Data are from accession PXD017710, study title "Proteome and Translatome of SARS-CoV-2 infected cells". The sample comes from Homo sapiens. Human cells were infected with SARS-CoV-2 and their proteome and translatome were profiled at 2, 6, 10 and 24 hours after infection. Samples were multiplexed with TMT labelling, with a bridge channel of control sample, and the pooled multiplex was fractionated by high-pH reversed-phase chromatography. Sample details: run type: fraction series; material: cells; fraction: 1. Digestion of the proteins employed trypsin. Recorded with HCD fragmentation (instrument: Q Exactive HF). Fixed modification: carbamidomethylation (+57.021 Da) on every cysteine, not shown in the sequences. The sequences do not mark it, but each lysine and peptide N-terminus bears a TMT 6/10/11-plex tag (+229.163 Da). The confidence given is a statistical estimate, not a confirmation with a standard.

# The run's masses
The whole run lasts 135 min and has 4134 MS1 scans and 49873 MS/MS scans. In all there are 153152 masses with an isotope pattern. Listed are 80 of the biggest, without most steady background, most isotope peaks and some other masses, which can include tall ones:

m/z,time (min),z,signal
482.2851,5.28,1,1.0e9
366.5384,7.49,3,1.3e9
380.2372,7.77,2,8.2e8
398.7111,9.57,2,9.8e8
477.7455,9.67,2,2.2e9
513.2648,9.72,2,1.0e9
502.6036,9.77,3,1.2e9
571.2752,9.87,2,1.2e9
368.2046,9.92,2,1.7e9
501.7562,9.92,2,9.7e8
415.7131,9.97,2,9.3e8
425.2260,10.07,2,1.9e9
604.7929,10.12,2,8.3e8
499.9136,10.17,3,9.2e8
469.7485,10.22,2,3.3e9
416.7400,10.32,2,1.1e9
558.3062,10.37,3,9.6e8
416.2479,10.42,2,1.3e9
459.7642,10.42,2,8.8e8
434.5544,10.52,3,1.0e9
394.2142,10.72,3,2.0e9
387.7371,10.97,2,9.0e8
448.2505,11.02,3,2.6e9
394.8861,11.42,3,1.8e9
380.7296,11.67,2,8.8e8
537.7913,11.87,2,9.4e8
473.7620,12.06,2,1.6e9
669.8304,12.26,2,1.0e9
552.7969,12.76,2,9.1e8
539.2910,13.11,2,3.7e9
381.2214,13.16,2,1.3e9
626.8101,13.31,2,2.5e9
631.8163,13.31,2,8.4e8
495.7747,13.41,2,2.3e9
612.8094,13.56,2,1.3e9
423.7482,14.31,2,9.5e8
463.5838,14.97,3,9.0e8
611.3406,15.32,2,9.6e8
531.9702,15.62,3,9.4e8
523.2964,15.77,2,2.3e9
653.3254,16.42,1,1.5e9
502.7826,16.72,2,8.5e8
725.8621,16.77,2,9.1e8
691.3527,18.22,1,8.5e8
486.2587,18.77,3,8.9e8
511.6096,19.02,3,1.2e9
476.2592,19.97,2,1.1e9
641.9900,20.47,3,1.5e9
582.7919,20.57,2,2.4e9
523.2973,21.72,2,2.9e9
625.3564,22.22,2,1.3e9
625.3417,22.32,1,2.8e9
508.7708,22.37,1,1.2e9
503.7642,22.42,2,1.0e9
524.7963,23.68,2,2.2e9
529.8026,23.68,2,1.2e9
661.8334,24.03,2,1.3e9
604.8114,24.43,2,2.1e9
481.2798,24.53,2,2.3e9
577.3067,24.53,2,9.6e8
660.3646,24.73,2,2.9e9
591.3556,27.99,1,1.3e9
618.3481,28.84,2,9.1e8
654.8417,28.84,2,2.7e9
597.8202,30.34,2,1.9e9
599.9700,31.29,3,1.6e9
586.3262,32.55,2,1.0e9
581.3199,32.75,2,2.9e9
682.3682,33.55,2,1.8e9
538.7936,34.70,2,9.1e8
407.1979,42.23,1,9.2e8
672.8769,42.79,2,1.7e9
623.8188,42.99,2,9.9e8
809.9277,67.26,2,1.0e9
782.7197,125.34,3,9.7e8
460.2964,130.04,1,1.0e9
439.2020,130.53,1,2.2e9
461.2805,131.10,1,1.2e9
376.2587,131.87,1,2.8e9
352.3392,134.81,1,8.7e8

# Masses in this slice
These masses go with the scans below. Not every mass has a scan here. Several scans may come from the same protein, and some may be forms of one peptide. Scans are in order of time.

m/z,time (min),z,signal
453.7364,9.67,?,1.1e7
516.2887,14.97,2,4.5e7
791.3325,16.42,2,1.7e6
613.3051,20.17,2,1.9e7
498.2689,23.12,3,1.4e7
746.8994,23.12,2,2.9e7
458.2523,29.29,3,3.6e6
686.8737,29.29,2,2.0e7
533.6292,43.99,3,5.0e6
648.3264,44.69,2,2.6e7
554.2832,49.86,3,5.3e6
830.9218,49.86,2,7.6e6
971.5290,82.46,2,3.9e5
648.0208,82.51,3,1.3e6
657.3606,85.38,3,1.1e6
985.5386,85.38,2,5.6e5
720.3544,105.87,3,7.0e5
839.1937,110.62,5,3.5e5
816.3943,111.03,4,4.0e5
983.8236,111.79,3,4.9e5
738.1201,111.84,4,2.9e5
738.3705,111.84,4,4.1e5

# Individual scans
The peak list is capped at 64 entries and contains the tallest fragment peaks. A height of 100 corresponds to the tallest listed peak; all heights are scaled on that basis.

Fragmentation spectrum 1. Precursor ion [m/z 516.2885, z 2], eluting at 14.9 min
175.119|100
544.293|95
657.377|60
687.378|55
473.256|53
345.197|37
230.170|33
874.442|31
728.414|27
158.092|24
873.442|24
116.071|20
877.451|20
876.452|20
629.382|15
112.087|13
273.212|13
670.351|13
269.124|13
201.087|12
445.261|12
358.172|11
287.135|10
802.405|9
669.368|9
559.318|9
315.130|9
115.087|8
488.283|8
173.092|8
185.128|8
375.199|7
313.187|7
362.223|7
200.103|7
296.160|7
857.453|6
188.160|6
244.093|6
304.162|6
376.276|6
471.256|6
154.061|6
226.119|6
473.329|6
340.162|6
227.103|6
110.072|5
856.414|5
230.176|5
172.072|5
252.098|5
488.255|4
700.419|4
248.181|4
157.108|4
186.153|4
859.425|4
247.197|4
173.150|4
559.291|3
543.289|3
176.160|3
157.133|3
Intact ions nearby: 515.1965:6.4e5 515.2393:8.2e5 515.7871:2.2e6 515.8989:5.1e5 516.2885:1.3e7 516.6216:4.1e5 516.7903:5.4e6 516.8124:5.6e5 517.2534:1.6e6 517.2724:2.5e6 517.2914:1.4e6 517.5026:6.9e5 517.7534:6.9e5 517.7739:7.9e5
Peptide: DQALAER
Probability: 99%
Explained peaks: {"175.119": "y(1)", "304.162": "y(2)", "375.199": "y(3)", "488.283": "y(4)", "559.318": "y(5)", "687.378": "y(6)", "345.197": "b(1)", "473.256": "b(2)", "544.293": "b(3)", "657.377": "b(4)", "728.414": "b(5)", "857.453": "b(6)", "157.108": "y(1)-H2O", "158.092": "y(1)-NH3", "287.135": "y(2)-NH3", "358.172": "y(3)-NH3", "471.256": "y(4)-NH3", "669.368": "y(6)-H2O", "670.351": "y(6)-NH3", "445.261": "a(2)", "629.382": "a(4)", "700.419": "a(5)", "157.133": "AL-CO internal", "173.092": "AE-CO internal", "185.128": "AL internal", "200.103": "QA internal", "201.087": "AE internal", "313.187": "QAL internal", "112.087": "R-NH3 immonium", "230.170": "tag ion"}

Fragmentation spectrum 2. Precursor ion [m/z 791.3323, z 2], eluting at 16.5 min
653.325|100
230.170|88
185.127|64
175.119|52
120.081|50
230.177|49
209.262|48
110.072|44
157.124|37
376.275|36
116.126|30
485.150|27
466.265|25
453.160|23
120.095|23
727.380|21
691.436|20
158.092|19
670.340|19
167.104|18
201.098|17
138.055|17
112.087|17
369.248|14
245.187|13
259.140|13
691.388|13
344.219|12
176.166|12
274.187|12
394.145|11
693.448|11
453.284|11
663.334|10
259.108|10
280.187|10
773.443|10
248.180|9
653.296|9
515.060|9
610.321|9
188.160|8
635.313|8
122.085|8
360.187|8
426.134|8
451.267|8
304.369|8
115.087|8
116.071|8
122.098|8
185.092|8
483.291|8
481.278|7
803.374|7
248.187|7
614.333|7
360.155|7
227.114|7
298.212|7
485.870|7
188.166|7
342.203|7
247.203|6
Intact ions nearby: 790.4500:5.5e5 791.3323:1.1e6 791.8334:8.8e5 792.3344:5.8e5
Peptide: not identified

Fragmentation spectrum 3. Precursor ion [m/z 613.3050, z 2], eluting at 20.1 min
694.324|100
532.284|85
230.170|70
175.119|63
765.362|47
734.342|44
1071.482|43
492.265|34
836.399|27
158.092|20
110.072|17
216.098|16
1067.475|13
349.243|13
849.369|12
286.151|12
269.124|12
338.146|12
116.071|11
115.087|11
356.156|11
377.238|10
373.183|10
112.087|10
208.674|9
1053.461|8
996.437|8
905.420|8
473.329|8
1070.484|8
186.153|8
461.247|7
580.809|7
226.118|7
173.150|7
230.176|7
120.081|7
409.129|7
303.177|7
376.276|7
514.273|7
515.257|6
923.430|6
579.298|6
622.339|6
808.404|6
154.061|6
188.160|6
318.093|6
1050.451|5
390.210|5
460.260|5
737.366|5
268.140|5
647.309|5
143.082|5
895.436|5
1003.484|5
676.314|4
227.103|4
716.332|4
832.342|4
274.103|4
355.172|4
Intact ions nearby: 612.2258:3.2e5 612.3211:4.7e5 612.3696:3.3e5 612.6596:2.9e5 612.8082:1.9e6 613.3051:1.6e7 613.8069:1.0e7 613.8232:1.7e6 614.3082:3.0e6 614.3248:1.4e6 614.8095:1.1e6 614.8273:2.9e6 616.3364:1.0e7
Peptide: FDSDAASQR
Probability: 99%
Explained peaks: {"175.119": "y(1)", "303.177": "y(2)", "390.210": "y(3)", "461.247": "y(4)", "532.284": "y(5)", "647.309": "y(6)", "734.342": "y(7)", "849.369": "y(8)", "377.238": "b(1)", "492.265": "b(2)", "579.298": "b(3)", "694.324": "b(4)", "765.362": "b(5)", "836.399": "b(6)", "923.430": "b(7)", "158.092": "y(1)-NH3", "286.151": "y(2)-NH3", "373.183": "y(3)-NH3", "514.273": "y(5)-H2O", "515.257": "y(5)-NH3", "716.332": "y(7)-H2O", "832.342": "y(8)-NH3", "676.314": "b(4)-H2O", "905.420": "b(7)-H2O", "349.243": "a(1)", "737.366": "a(5)", "808.404": "a(6)", "895.436": "a(7)", "115.087": "AA-CO internal", "143.082": "AA internal", "216.098": "SQ internal", "274.103": "SDA internal", "318.093": "DSD internal", "112.087": "R-NH3 immonium", "120.081": "F immonium", "230.170": "tag ion"}

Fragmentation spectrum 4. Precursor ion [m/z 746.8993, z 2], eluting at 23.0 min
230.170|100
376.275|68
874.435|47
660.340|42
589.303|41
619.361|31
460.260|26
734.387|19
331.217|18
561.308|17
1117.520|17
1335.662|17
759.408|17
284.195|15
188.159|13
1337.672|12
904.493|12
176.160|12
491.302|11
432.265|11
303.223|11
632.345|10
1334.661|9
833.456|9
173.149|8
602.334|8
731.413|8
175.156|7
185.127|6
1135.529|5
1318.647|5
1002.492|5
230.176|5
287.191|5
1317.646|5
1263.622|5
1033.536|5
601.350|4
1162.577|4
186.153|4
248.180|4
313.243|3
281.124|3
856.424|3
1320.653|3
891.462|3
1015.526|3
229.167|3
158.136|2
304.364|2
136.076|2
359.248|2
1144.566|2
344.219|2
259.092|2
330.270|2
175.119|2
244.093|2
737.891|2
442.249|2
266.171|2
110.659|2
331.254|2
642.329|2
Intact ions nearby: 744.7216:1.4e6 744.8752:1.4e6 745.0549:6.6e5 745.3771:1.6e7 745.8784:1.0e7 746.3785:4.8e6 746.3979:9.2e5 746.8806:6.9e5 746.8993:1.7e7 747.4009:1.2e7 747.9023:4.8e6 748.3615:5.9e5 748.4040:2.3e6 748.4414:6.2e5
Peptide: TEEAVDQDK
Probability: 99%
Explained peaks: {"376.275": "y(1)", "491.302": "y(2)", "619.361": "y(3)", "734.387": "y(4)", "833.456": "y(5)", "904.493": "y(6)", "1033.536": "y(7)", "1162.577": "y(8)", "331.217": "b(1)", "460.260": "b(2)", "589.303": "b(3)", "660.340": "b(4)", "759.408": "b(5)", "874.435": "b(6)", "1002.492": "b(7)", "1117.520": "b(8)", "359.248": "y(1)-NH3", "601.350": "y(3)-H2O", "602.334": "y(3)-NH3", "1015.526": "y(7)-H2O", "1144.566": "y(8)-H2O", "442.249": "b(2)-H2O", "642.329": "b(4)-H2O", "856.424": "b(6)-H2O", "303.223": "a(1)", "432.265": "a(2)", "561.308": "a(3)", "632.345": "a(4)", "731.413": "a(5)", "737.891": "prec-H2O^2", "244.093": "DQ internal", "259.092": "EE internal", "230.170": "tag ion"}

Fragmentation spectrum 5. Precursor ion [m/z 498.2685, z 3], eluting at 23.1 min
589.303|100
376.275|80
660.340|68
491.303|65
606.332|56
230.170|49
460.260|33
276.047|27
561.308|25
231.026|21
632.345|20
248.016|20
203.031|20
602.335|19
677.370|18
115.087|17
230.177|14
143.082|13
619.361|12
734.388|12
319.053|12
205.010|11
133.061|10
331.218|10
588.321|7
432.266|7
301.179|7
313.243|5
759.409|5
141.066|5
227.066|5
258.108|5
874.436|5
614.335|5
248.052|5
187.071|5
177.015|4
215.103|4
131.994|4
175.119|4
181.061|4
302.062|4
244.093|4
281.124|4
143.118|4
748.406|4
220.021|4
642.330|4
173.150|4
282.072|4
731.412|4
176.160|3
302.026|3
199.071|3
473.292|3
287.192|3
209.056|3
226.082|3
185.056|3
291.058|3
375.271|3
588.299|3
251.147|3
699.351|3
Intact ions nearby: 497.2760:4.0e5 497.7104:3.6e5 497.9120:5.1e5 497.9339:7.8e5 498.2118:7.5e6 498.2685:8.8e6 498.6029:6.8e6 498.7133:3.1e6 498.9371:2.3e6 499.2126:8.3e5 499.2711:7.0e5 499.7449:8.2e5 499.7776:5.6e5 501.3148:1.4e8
Same neutral mass as scan 4, at another charge and at about the same time. The peaks in common include that scan's b(3), b(4), b(5), b(6), y(1), y(2), y(3) and y(4).
Peptide: TEEAVDQDK
Probability: 99%
Explained peaks: {"376.275": "y(1)", "491.303": "y(2)", "619.361": "y(3)", "734.388": "y(4)", "331.218": "b(1)", "460.260": "b(2)", "589.303": "b(3)", "660.340": "b(4)", "759.409": "b(5)", "874.436": "b(6)", "473.292": "y(2)-H2O", "602.335": "y(3)-NH3", "301.179": "y(3)-H2O^2", "642.330": "b(4)-H2O", "432.266": "a(2)", "561.308": "a(3)", "632.345": "a(4)", "731.412": "a(5)", "215.103": "VD internal", "244.093": "DQ internal", "230.170": "tag ion"}

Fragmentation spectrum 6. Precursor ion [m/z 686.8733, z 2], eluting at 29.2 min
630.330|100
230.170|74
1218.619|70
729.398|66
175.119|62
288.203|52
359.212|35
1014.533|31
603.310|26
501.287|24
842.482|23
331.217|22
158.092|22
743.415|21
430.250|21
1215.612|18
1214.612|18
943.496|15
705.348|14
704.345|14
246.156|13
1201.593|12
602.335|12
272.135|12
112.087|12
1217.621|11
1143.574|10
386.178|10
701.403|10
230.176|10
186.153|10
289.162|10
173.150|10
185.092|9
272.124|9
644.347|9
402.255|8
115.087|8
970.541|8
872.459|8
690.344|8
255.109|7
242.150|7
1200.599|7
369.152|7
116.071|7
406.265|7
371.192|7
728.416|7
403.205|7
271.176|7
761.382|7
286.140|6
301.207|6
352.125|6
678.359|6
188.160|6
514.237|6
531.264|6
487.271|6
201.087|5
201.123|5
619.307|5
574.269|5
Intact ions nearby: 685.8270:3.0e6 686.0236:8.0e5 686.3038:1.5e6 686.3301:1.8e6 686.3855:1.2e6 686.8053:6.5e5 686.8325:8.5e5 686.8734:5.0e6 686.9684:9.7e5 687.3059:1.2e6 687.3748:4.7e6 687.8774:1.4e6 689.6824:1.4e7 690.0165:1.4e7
Peptide: EAAEVLQNNR
Probability: 99%
Explained peaks: {"175.119": "y(1)", "289.162": "y(2)", "403.205": "y(3)", "531.264": "y(4)", "644.347": "y(5)", "743.415": "y(6)", "872.459": "y(7)", "943.496": "y(8)", "1014.533": "y(9)", "359.212": "b(1)", "430.250": "b(2)", "501.287": "b(3)", "630.330": "b(4)", "729.398": "b(5)", "842.482": "b(6)", "970.541": "b(7)", "158.092": "y(1)-NH3", "272.135": "y(2)-NH3", "386.178": "y(3)-NH3", "514.237": "y(4)-NH3", "331.217": "a(1)", "402.255": "a(2)", "602.335": "a(4)", "701.403": "a(5)", "678.359": "prec-NH3^2", "201.087": "AE internal", "242.150": "LQ internal", "272.124": "AAE internal", "371.192": "AAEV internal", "112.087": "R-NH3 immonium", "230.170": "tag ion"}

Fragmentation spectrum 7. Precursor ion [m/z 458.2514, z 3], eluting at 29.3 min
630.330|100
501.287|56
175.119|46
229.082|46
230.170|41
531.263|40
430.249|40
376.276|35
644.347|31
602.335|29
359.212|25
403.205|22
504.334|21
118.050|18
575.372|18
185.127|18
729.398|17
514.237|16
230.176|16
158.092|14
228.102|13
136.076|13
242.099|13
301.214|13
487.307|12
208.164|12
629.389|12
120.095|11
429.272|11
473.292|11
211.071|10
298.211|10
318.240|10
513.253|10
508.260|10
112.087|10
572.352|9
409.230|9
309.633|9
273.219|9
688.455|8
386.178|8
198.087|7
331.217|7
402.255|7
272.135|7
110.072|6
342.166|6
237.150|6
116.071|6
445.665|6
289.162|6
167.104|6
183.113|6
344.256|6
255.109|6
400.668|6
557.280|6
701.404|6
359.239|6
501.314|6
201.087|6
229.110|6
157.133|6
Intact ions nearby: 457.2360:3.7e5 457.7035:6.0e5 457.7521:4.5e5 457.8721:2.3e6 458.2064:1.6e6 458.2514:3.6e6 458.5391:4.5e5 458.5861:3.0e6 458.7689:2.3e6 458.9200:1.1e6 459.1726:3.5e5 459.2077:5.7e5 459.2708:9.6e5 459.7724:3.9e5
Same neutral mass as scan 6, in a different charge state and at about the same time. Shared peaks include scan 6's b(3), b(4), b(5), y(1), y(2), y(3), y(4) and y(5).
Peptide: EAAEVLQNNR
Probability: 99%
Explained peaks: {"175.119": "y(1)", "289.162": "y(2)", "403.205": "y(3)", "531.263": "y(4)", "644.347": "y(5)", "359.212": "b(1)", "430.249": "b(2)", "501.287": "b(3)", "630.330": "b(4)", "729.398": "b(5)", "158.092": "y(1)-NH3", "272.135": "y(2)-NH3", "386.178": "y(3)-NH3", "513.253": "y(4)-H2O", "514.237": "y(4)-NH3", "331.217": "a(1)", "402.255": "a(2)", "473.292": "a(3)", "602.335": "a(4)", "701.404": "a(5)", "201.087": "AE internal", "112.087": "R-NH3 immonium", "230.170": "tag ion"}

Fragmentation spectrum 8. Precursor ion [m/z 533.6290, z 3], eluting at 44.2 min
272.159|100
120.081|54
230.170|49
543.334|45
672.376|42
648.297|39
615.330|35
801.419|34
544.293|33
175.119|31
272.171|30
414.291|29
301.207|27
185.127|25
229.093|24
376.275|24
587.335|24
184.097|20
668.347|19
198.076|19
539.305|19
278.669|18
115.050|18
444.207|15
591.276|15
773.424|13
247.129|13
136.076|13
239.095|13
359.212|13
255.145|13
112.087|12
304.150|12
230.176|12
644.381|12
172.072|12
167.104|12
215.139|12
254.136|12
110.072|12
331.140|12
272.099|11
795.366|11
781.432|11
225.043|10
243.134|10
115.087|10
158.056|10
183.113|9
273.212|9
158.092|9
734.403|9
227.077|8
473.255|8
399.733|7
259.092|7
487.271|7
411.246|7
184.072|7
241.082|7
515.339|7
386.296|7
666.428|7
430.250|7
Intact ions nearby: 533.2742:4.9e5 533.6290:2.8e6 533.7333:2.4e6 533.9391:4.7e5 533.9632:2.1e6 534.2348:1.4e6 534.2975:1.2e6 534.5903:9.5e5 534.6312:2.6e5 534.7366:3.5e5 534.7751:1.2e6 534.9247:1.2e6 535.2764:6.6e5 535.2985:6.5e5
Peptide: ALEEELEQRPR
Probability: 99%
Explained peaks: {"175.119": "y(1)", "272.171": "y(2)", "278.669": "y(4)^2", "399.733": "y(6)^2", "301.207": "b(1)", "414.291": "b(2)", "543.334": "b(3)", "672.376": "b(4)", "801.419": "b(5)", "158.092": "y(1)-NH3", "255.145": "y(2)-NH3", "411.246": "y(3)-NH3", "539.305": "y(4)-NH3", "668.347": "y(5)-NH3", "781.432": "y(6)-NH3", "273.212": "a(1)", "386.296": "a(2)", "515.339": "a(3)", "644.381": "a(4)", "773.424": "a(5)", "112.087": "R-NH3 immonium", "230.170": "tag ion"}

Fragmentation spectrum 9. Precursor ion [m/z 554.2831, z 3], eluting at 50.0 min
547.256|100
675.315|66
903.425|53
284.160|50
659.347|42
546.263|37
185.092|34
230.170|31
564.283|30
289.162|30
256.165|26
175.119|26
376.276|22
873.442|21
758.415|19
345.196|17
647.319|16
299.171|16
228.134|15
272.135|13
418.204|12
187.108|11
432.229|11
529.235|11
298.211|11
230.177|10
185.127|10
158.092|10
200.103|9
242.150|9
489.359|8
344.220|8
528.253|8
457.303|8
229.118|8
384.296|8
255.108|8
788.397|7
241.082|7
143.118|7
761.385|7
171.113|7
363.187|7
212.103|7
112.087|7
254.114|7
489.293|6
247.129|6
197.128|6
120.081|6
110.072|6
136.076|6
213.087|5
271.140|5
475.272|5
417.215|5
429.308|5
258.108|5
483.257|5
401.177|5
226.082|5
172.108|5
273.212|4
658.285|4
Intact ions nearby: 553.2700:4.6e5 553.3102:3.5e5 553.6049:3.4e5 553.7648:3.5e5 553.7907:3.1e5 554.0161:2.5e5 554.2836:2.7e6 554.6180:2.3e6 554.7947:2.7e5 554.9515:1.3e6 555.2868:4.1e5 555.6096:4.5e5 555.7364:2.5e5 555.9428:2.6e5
Peptide: DSDQLDVIQENR
Probability: 99%
Explained peaks: {"175.119": "y(1)", "289.162": "y(2)", "418.204": "y(3)", "546.263": "y(4)", "659.347": "y(5)", "758.415": "y(6)", "873.442": "y(7)", "345.196": "b(1)", "432.229": "b(2)", "547.256": "b(3)", "675.315": "b(4)", "788.397": "b(5)", "903.425": "b(6)", "158.092": "y(1)-NH3", "272.135": "y(2)-NH3", "401.177": "y(3)-NH3", "528.253": "y(4)-H2O", "658.285": "b(4)-NH3", "647.319": "a(4)", "229.118": "LD internal", "242.150": "QL internal", "258.108": "QE internal", "112.087": "R-NH3 immonium", "230.170": "tag ion"}

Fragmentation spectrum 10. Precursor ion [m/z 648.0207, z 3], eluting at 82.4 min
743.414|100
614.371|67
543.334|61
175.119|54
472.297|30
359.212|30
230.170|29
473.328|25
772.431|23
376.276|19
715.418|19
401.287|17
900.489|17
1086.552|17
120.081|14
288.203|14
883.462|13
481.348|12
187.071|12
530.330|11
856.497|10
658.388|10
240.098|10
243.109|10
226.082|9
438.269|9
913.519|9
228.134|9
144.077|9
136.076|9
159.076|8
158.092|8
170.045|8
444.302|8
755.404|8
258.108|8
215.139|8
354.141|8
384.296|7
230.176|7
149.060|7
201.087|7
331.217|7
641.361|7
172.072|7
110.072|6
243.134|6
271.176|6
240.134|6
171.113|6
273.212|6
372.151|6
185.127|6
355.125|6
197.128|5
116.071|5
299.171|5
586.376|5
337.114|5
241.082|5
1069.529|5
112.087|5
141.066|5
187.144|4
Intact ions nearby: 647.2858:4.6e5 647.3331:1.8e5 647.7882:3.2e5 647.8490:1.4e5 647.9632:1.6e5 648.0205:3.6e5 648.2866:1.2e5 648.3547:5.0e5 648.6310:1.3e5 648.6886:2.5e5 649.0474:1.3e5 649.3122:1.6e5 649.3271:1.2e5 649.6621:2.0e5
Peptide: EIAAELGEQNQELIR
Probability: 99%
Explained peaks: {"175.119": "y(1)", "288.203": "y(2)", "401.287": "y(3)", "530.330": "y(4)", "658.388": "y(5)", "772.431": "y(6)", "900.489": "y(7)", "1086.552": "y(9)", "359.212": "b(1)", "472.297": "b(2)", "543.334": "b(3)", "614.371": "b(4)", "743.414": "b(5)", "856.497": "b(6)", "913.519": "b(7)", "158.092": "y(1)-NH3", "271.176": "y(2)-NH3", "641.361": "y(5)-NH3", "755.404": "y(6)-NH3", "883.462": "y(7)-NH3", "1069.529": "y(9)-NH3", "331.217": "a(1)", "444.302": "a(2)", "586.376": "a(4)", "715.418": "a(5)", "159.076": "GE-CO internal", "171.113": "LG internal", "185.127": "IA internal", "187.071": "GE internal", "201.087": "AE internal", "215.139": "EL-CO internal", "240.098": "EQ-H2O internal", "243.109": "QN internal", "243.134": "EL internal", "258.108": "EQ internal", "354.141": "EQN-H2O internal", "372.151": "EQN internal", "112.087": "R-NH3 immonium", "230.170": "tag ion"}

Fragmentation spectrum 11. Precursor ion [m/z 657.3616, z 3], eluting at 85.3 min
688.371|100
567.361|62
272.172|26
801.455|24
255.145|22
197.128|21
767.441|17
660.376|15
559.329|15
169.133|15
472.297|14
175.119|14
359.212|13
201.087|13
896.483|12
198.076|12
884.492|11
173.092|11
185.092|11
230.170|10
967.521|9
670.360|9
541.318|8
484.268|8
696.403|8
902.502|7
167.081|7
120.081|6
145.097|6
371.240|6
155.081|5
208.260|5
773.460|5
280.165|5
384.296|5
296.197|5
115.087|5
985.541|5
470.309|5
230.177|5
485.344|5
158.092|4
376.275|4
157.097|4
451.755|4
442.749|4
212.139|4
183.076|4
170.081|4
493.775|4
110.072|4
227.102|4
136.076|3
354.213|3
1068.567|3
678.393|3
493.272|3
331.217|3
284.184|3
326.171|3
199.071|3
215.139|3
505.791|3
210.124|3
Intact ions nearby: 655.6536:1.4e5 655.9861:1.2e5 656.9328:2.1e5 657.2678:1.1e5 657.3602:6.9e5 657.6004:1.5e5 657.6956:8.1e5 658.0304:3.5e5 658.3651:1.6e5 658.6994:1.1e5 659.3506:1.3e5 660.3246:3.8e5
Peptide: ELSEITTAEAEPVVPR
Probability: 99%
Explained peaks: {"175.119": "y(1)", "272.172": "y(2)", "371.240": "y(3)", "470.309": "y(4)", "567.361": "y(5)", "284.184": "y(5)^2", "696.403": "y(6)", "767.441": "y(7)", "896.483": "y(8)", "967.521": "y(9)", "484.268": "y(9)^2", "1068.567": "y(10)", "359.212": "b(1)", "472.297": "b(2)", "559.329": "b(3)", "688.371": "b(4)", "801.455": "b(5)", "902.502": "b(6)", "158.092": "y(1)-NH3", "255.145": "y(2)-NH3", "354.213": "y(3)-NH3", "678.393": "y(6)-H2O", "541.318": "b(3)-H2O", "670.360": "b(4)-H2O", "884.492": "b(6)-H2O", "985.541": "b(7)-H2O", "331.217": "a(1)", "660.376": "a(4)", "773.460": "a(5)", "145.097": "TA-CO internal", "155.081": "TA-H2O internal", "169.133": "PV-CO internal", "173.092": "TA internal", "183.076": "AE-H2O internal", "197.128": "PV internal", "201.087": "AE internal", "215.139": "IT internal", "227.102": "EP internal", "296.197": "PVV internal", "326.171": "EPV internal", "230.170": "tag ion"}

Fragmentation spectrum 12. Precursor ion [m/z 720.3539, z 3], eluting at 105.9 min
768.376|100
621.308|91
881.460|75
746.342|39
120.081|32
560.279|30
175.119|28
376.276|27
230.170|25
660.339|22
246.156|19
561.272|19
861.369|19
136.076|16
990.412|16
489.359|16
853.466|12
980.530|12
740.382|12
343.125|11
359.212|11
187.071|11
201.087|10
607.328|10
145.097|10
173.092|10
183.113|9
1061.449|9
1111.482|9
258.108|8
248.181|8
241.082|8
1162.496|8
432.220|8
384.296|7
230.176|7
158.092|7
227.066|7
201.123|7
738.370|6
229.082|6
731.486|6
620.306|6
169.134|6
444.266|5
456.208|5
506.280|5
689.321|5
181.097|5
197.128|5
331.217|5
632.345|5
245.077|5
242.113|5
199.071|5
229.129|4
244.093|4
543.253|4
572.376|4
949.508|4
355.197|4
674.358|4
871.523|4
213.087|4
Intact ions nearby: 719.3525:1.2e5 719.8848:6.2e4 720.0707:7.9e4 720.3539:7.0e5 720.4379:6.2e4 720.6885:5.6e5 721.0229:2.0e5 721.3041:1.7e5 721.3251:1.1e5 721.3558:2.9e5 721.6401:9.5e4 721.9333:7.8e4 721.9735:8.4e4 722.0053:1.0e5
Peptide: DVYMEEDVYQLQELR
Probability: 75%
Explained peaks: {"175.119": "y(1)", "949.508": "y(7)", "444.266": "b(2)", "607.328": "b(3)", "738.370": "b(4)", "1111.482": "b(7)", "158.092": "y(1)-NH3", "136.076": "Y immonium", "230.170": "tag ion"}

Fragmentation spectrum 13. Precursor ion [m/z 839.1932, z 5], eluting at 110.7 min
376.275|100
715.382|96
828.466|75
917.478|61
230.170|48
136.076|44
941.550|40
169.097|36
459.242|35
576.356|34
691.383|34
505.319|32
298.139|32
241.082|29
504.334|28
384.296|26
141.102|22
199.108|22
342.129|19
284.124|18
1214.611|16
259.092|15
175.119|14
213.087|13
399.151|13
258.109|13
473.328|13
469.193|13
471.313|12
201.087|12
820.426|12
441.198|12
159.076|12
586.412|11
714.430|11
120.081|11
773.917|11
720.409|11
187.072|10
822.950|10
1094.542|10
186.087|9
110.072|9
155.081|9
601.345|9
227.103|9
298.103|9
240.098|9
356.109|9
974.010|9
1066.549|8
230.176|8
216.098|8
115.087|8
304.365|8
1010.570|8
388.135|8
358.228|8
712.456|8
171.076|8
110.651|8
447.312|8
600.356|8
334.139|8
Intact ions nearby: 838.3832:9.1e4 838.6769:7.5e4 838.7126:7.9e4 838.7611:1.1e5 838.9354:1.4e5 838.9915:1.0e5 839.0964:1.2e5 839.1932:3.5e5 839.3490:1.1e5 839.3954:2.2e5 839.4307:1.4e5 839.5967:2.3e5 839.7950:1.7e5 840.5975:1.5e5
Peptide: QLEDILSTYCVDNNQGGPGEDGAQGEPAEPEDAEK picked at isotope +1
Probability: 70%
Other contenders: QLEDILSTYCVDNN[+0.9840]QGGPGEDGAQGEPAEPEDAEK, 5%; QLEDILSTYCVDN[+0.9840]NQGGPGEDGAQGEPAEPEDAEK, 5%
Explained peaks (best match): {"376.275": "y(1)", "505.319": "y(2)", "576.356": "y(3)", "691.383": "y(4)", "820.426": "y(5)", "917.478": "y(6)", "459.242": "y(6)^2", "1214.611": "y(9)", "358.228": "b(1)", "471.313": "b(2)", "600.356": "b(3)", "715.382": "b(4)", "828.466": "b(5)", "941.550": "b(6)", "1010.570": "b(7)-H2O", "141.102": "PA-CO internal", "155.081": "GP internal", "159.076": "GE-CO internal", "169.097": "PA internal", "186.087": "QG internal", "187.072": "GE internal", "199.108": "EP-CO internal", "201.087": "AE internal", "227.103": "EP internal", "284.124": "PGE internal", "298.139": "EPA internal", "342.129": "PED internal", "399.151": "PGED internal", "136.076": "Y immonium", "230.170": "tag ion"}

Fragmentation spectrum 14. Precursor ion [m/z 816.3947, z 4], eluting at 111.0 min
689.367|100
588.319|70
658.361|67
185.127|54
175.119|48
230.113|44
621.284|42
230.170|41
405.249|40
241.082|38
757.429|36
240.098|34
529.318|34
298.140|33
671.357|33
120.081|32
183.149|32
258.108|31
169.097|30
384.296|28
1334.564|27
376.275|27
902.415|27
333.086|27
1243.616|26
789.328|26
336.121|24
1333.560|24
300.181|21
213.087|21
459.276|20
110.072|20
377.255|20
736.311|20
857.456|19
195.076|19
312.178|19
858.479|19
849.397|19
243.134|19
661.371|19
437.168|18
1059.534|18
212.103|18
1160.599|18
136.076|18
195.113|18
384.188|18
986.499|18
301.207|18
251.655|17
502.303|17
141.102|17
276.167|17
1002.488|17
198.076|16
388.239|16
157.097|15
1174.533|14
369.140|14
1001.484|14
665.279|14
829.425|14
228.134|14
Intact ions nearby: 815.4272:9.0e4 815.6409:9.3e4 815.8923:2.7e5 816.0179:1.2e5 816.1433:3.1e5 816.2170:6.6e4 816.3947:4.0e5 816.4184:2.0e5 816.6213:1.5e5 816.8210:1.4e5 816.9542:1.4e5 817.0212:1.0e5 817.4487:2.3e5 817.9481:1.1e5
Peptide: ASAETPAEEQELLTQVCGDVLSTCEHR picked at isotope +3
Probability: 99%
Explained peaks: {"175.119": "y(1)", "312.178": "y(2)", "789.328": "y(6)", "902.415": "y(7)", "1001.484": "y(8)", "1333.560": "y(11)", "301.207": "b(1)", "388.239": "b(2)", "459.276": "b(3)", "588.319": "b(4)", "689.367": "b(5)", "857.456": "b(7)", "986.499": "b(8)", "671.357": "b(5)-H2O", "661.371": "a(5)", "298.140": "PAE internal", "333.086": "CGD internal", "110.072": "H immonium", "230.170": "tag ion", "1002.488": "y(8) 13C", "1334.564": "y(11) 13C"}

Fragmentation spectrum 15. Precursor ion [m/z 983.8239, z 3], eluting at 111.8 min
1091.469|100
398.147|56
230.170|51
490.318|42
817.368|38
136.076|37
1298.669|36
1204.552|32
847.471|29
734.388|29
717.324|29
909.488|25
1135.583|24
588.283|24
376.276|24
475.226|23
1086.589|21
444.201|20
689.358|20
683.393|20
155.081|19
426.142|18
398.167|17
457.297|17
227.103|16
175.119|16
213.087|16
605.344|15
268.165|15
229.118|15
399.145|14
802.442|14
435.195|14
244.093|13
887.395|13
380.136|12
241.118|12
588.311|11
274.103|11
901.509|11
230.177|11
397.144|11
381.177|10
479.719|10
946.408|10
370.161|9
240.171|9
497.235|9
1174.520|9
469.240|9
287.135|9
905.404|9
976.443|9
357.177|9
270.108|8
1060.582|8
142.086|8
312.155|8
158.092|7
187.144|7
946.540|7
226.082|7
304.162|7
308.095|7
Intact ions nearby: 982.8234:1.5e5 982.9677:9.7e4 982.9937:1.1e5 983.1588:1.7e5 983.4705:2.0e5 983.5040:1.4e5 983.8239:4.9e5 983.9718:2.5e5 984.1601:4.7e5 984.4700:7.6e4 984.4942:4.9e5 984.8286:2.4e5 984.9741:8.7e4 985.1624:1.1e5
Peptide: NEDETSADLVETINENVIEDNK
Probability: 99%
Explained peaks: {"376.276": "y(1)", "490.318": "y(2)", "605.344": "y(3)", "734.388": "y(4)", "847.471": "y(5)", "946.540": "y(6)", "1060.582": "y(7)", "588.283": "b(3)", "717.324": "b(4)", "905.404": "b(6)", "976.443": "b(7)", "1091.469": "b(8)", "1204.552": "b(9)", "887.395": "b(6)-H2O", "274.103": "SAD internal", "357.177": "INE internal", "230.170": "tag ion"}

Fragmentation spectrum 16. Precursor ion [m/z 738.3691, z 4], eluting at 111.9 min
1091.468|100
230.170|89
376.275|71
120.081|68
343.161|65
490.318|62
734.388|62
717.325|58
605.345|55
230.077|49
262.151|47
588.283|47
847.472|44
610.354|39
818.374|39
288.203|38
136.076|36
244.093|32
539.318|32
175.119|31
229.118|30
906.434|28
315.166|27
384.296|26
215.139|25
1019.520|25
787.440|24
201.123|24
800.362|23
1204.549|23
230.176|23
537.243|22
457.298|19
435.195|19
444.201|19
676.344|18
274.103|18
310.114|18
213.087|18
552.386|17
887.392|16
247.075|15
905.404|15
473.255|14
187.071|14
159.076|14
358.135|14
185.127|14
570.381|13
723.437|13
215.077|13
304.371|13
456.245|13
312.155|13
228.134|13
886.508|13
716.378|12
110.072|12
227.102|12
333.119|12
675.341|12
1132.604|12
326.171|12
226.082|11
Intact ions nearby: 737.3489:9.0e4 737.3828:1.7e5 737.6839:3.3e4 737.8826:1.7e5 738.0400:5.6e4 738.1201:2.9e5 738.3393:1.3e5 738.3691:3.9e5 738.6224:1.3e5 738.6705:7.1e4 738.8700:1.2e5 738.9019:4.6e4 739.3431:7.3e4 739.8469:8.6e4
Peptide: NEDETSADLVETINENVIEDNK picked at isotope +1
Probability: 50%
Other contenders: NEDETSADLVETIN[+0.9840]ENVIEDNK, 25%; NEDETSADLVETINEN[+0.9840]VIEDNK, 20%
Explained peaks (best match): {"376.275": "y(1)", "490.318": "y(2)", "605.345": "y(3)", "734.388": "y(4)", "847.472": "y(5)", "473.255": "b(2)", "588.283": "b(3)", "717.325": "b(4)", "818.374": "b(5)", "905.404": "b(6)", "1091.468": "b(8)", "1204.549": "b(9)", "716.378": "y(4)-H2O", "800.362": "b(5)-H2O", "887.392": "b(6)-H2O", "274.103": "SAD internal", "343.161": "ENV internal", "358.135": "NEN internal", "456.245": "ENVI internal", "230.170": "tag ion"}

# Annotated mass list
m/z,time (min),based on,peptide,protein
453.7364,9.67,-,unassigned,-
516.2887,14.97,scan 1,DQALAER,MMUT
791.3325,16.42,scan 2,unassigned,-
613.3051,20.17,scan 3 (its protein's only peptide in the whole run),FDSDAASQR,HLA-A (rests on one peptide)
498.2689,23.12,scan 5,TEEAVDQDK,ACSF2
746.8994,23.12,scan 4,TEEAVDQDK,ACSF2
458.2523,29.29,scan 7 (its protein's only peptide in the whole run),EAAEVLQNNR,UBE2M (rests on one peptide)
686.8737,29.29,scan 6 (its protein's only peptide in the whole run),EAAEVLQNNR,UBE2M (rests on one peptide)
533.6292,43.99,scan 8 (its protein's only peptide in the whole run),ALEEELEQRPR,EPS8L3 (rests on one peptide)
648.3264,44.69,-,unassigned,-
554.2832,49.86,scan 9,DSDQLDVIQENR,UBR4
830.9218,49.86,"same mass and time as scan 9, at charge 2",DSDQLDVIQENR,UBR4
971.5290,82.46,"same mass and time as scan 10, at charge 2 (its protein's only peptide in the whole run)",EIAAELGEQNQELIR,NOP9 (rests on one peptide)
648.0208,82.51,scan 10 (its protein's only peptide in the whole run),EIAAELGEQNQELIR,NOP9 (rests on one peptide)
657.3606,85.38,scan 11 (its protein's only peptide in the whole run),ELSEITTAEAEPVVPR,TSC1 (rests on one peptide)
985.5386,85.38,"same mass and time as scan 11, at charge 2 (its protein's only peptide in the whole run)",ELSEITTAEAEPVVPR,TSC1 (rests on one peptide)
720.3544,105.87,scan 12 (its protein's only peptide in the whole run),DVYMEEDVYQLQELR (uncertain),"MTCL2, if the peptide is right (rests on one peptide)"
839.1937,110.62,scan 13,QLEDILSTYCVDNNQGGPGEDGAQGEPAEPEDAEK picked at isotope +1 (uncertain),TXLNA
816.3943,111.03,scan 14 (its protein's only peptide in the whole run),ASAETPAEEQELLTQVCGDVLSTCEHR picked at isotope +3,NCAPD3 (rests on one peptide)
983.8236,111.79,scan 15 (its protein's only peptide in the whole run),NEDETSADLVETINENVIEDNK,ATF7IP (rests on one peptide)
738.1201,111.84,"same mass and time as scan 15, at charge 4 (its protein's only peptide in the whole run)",NEDETSADLVETINENVIEDNK,ATF7IP (rests on one peptide)
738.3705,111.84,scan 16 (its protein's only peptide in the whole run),NEDETSADLVETINENVIEDNK picked at isotope +1 (uncertain),ATF7IP (rests on one peptide)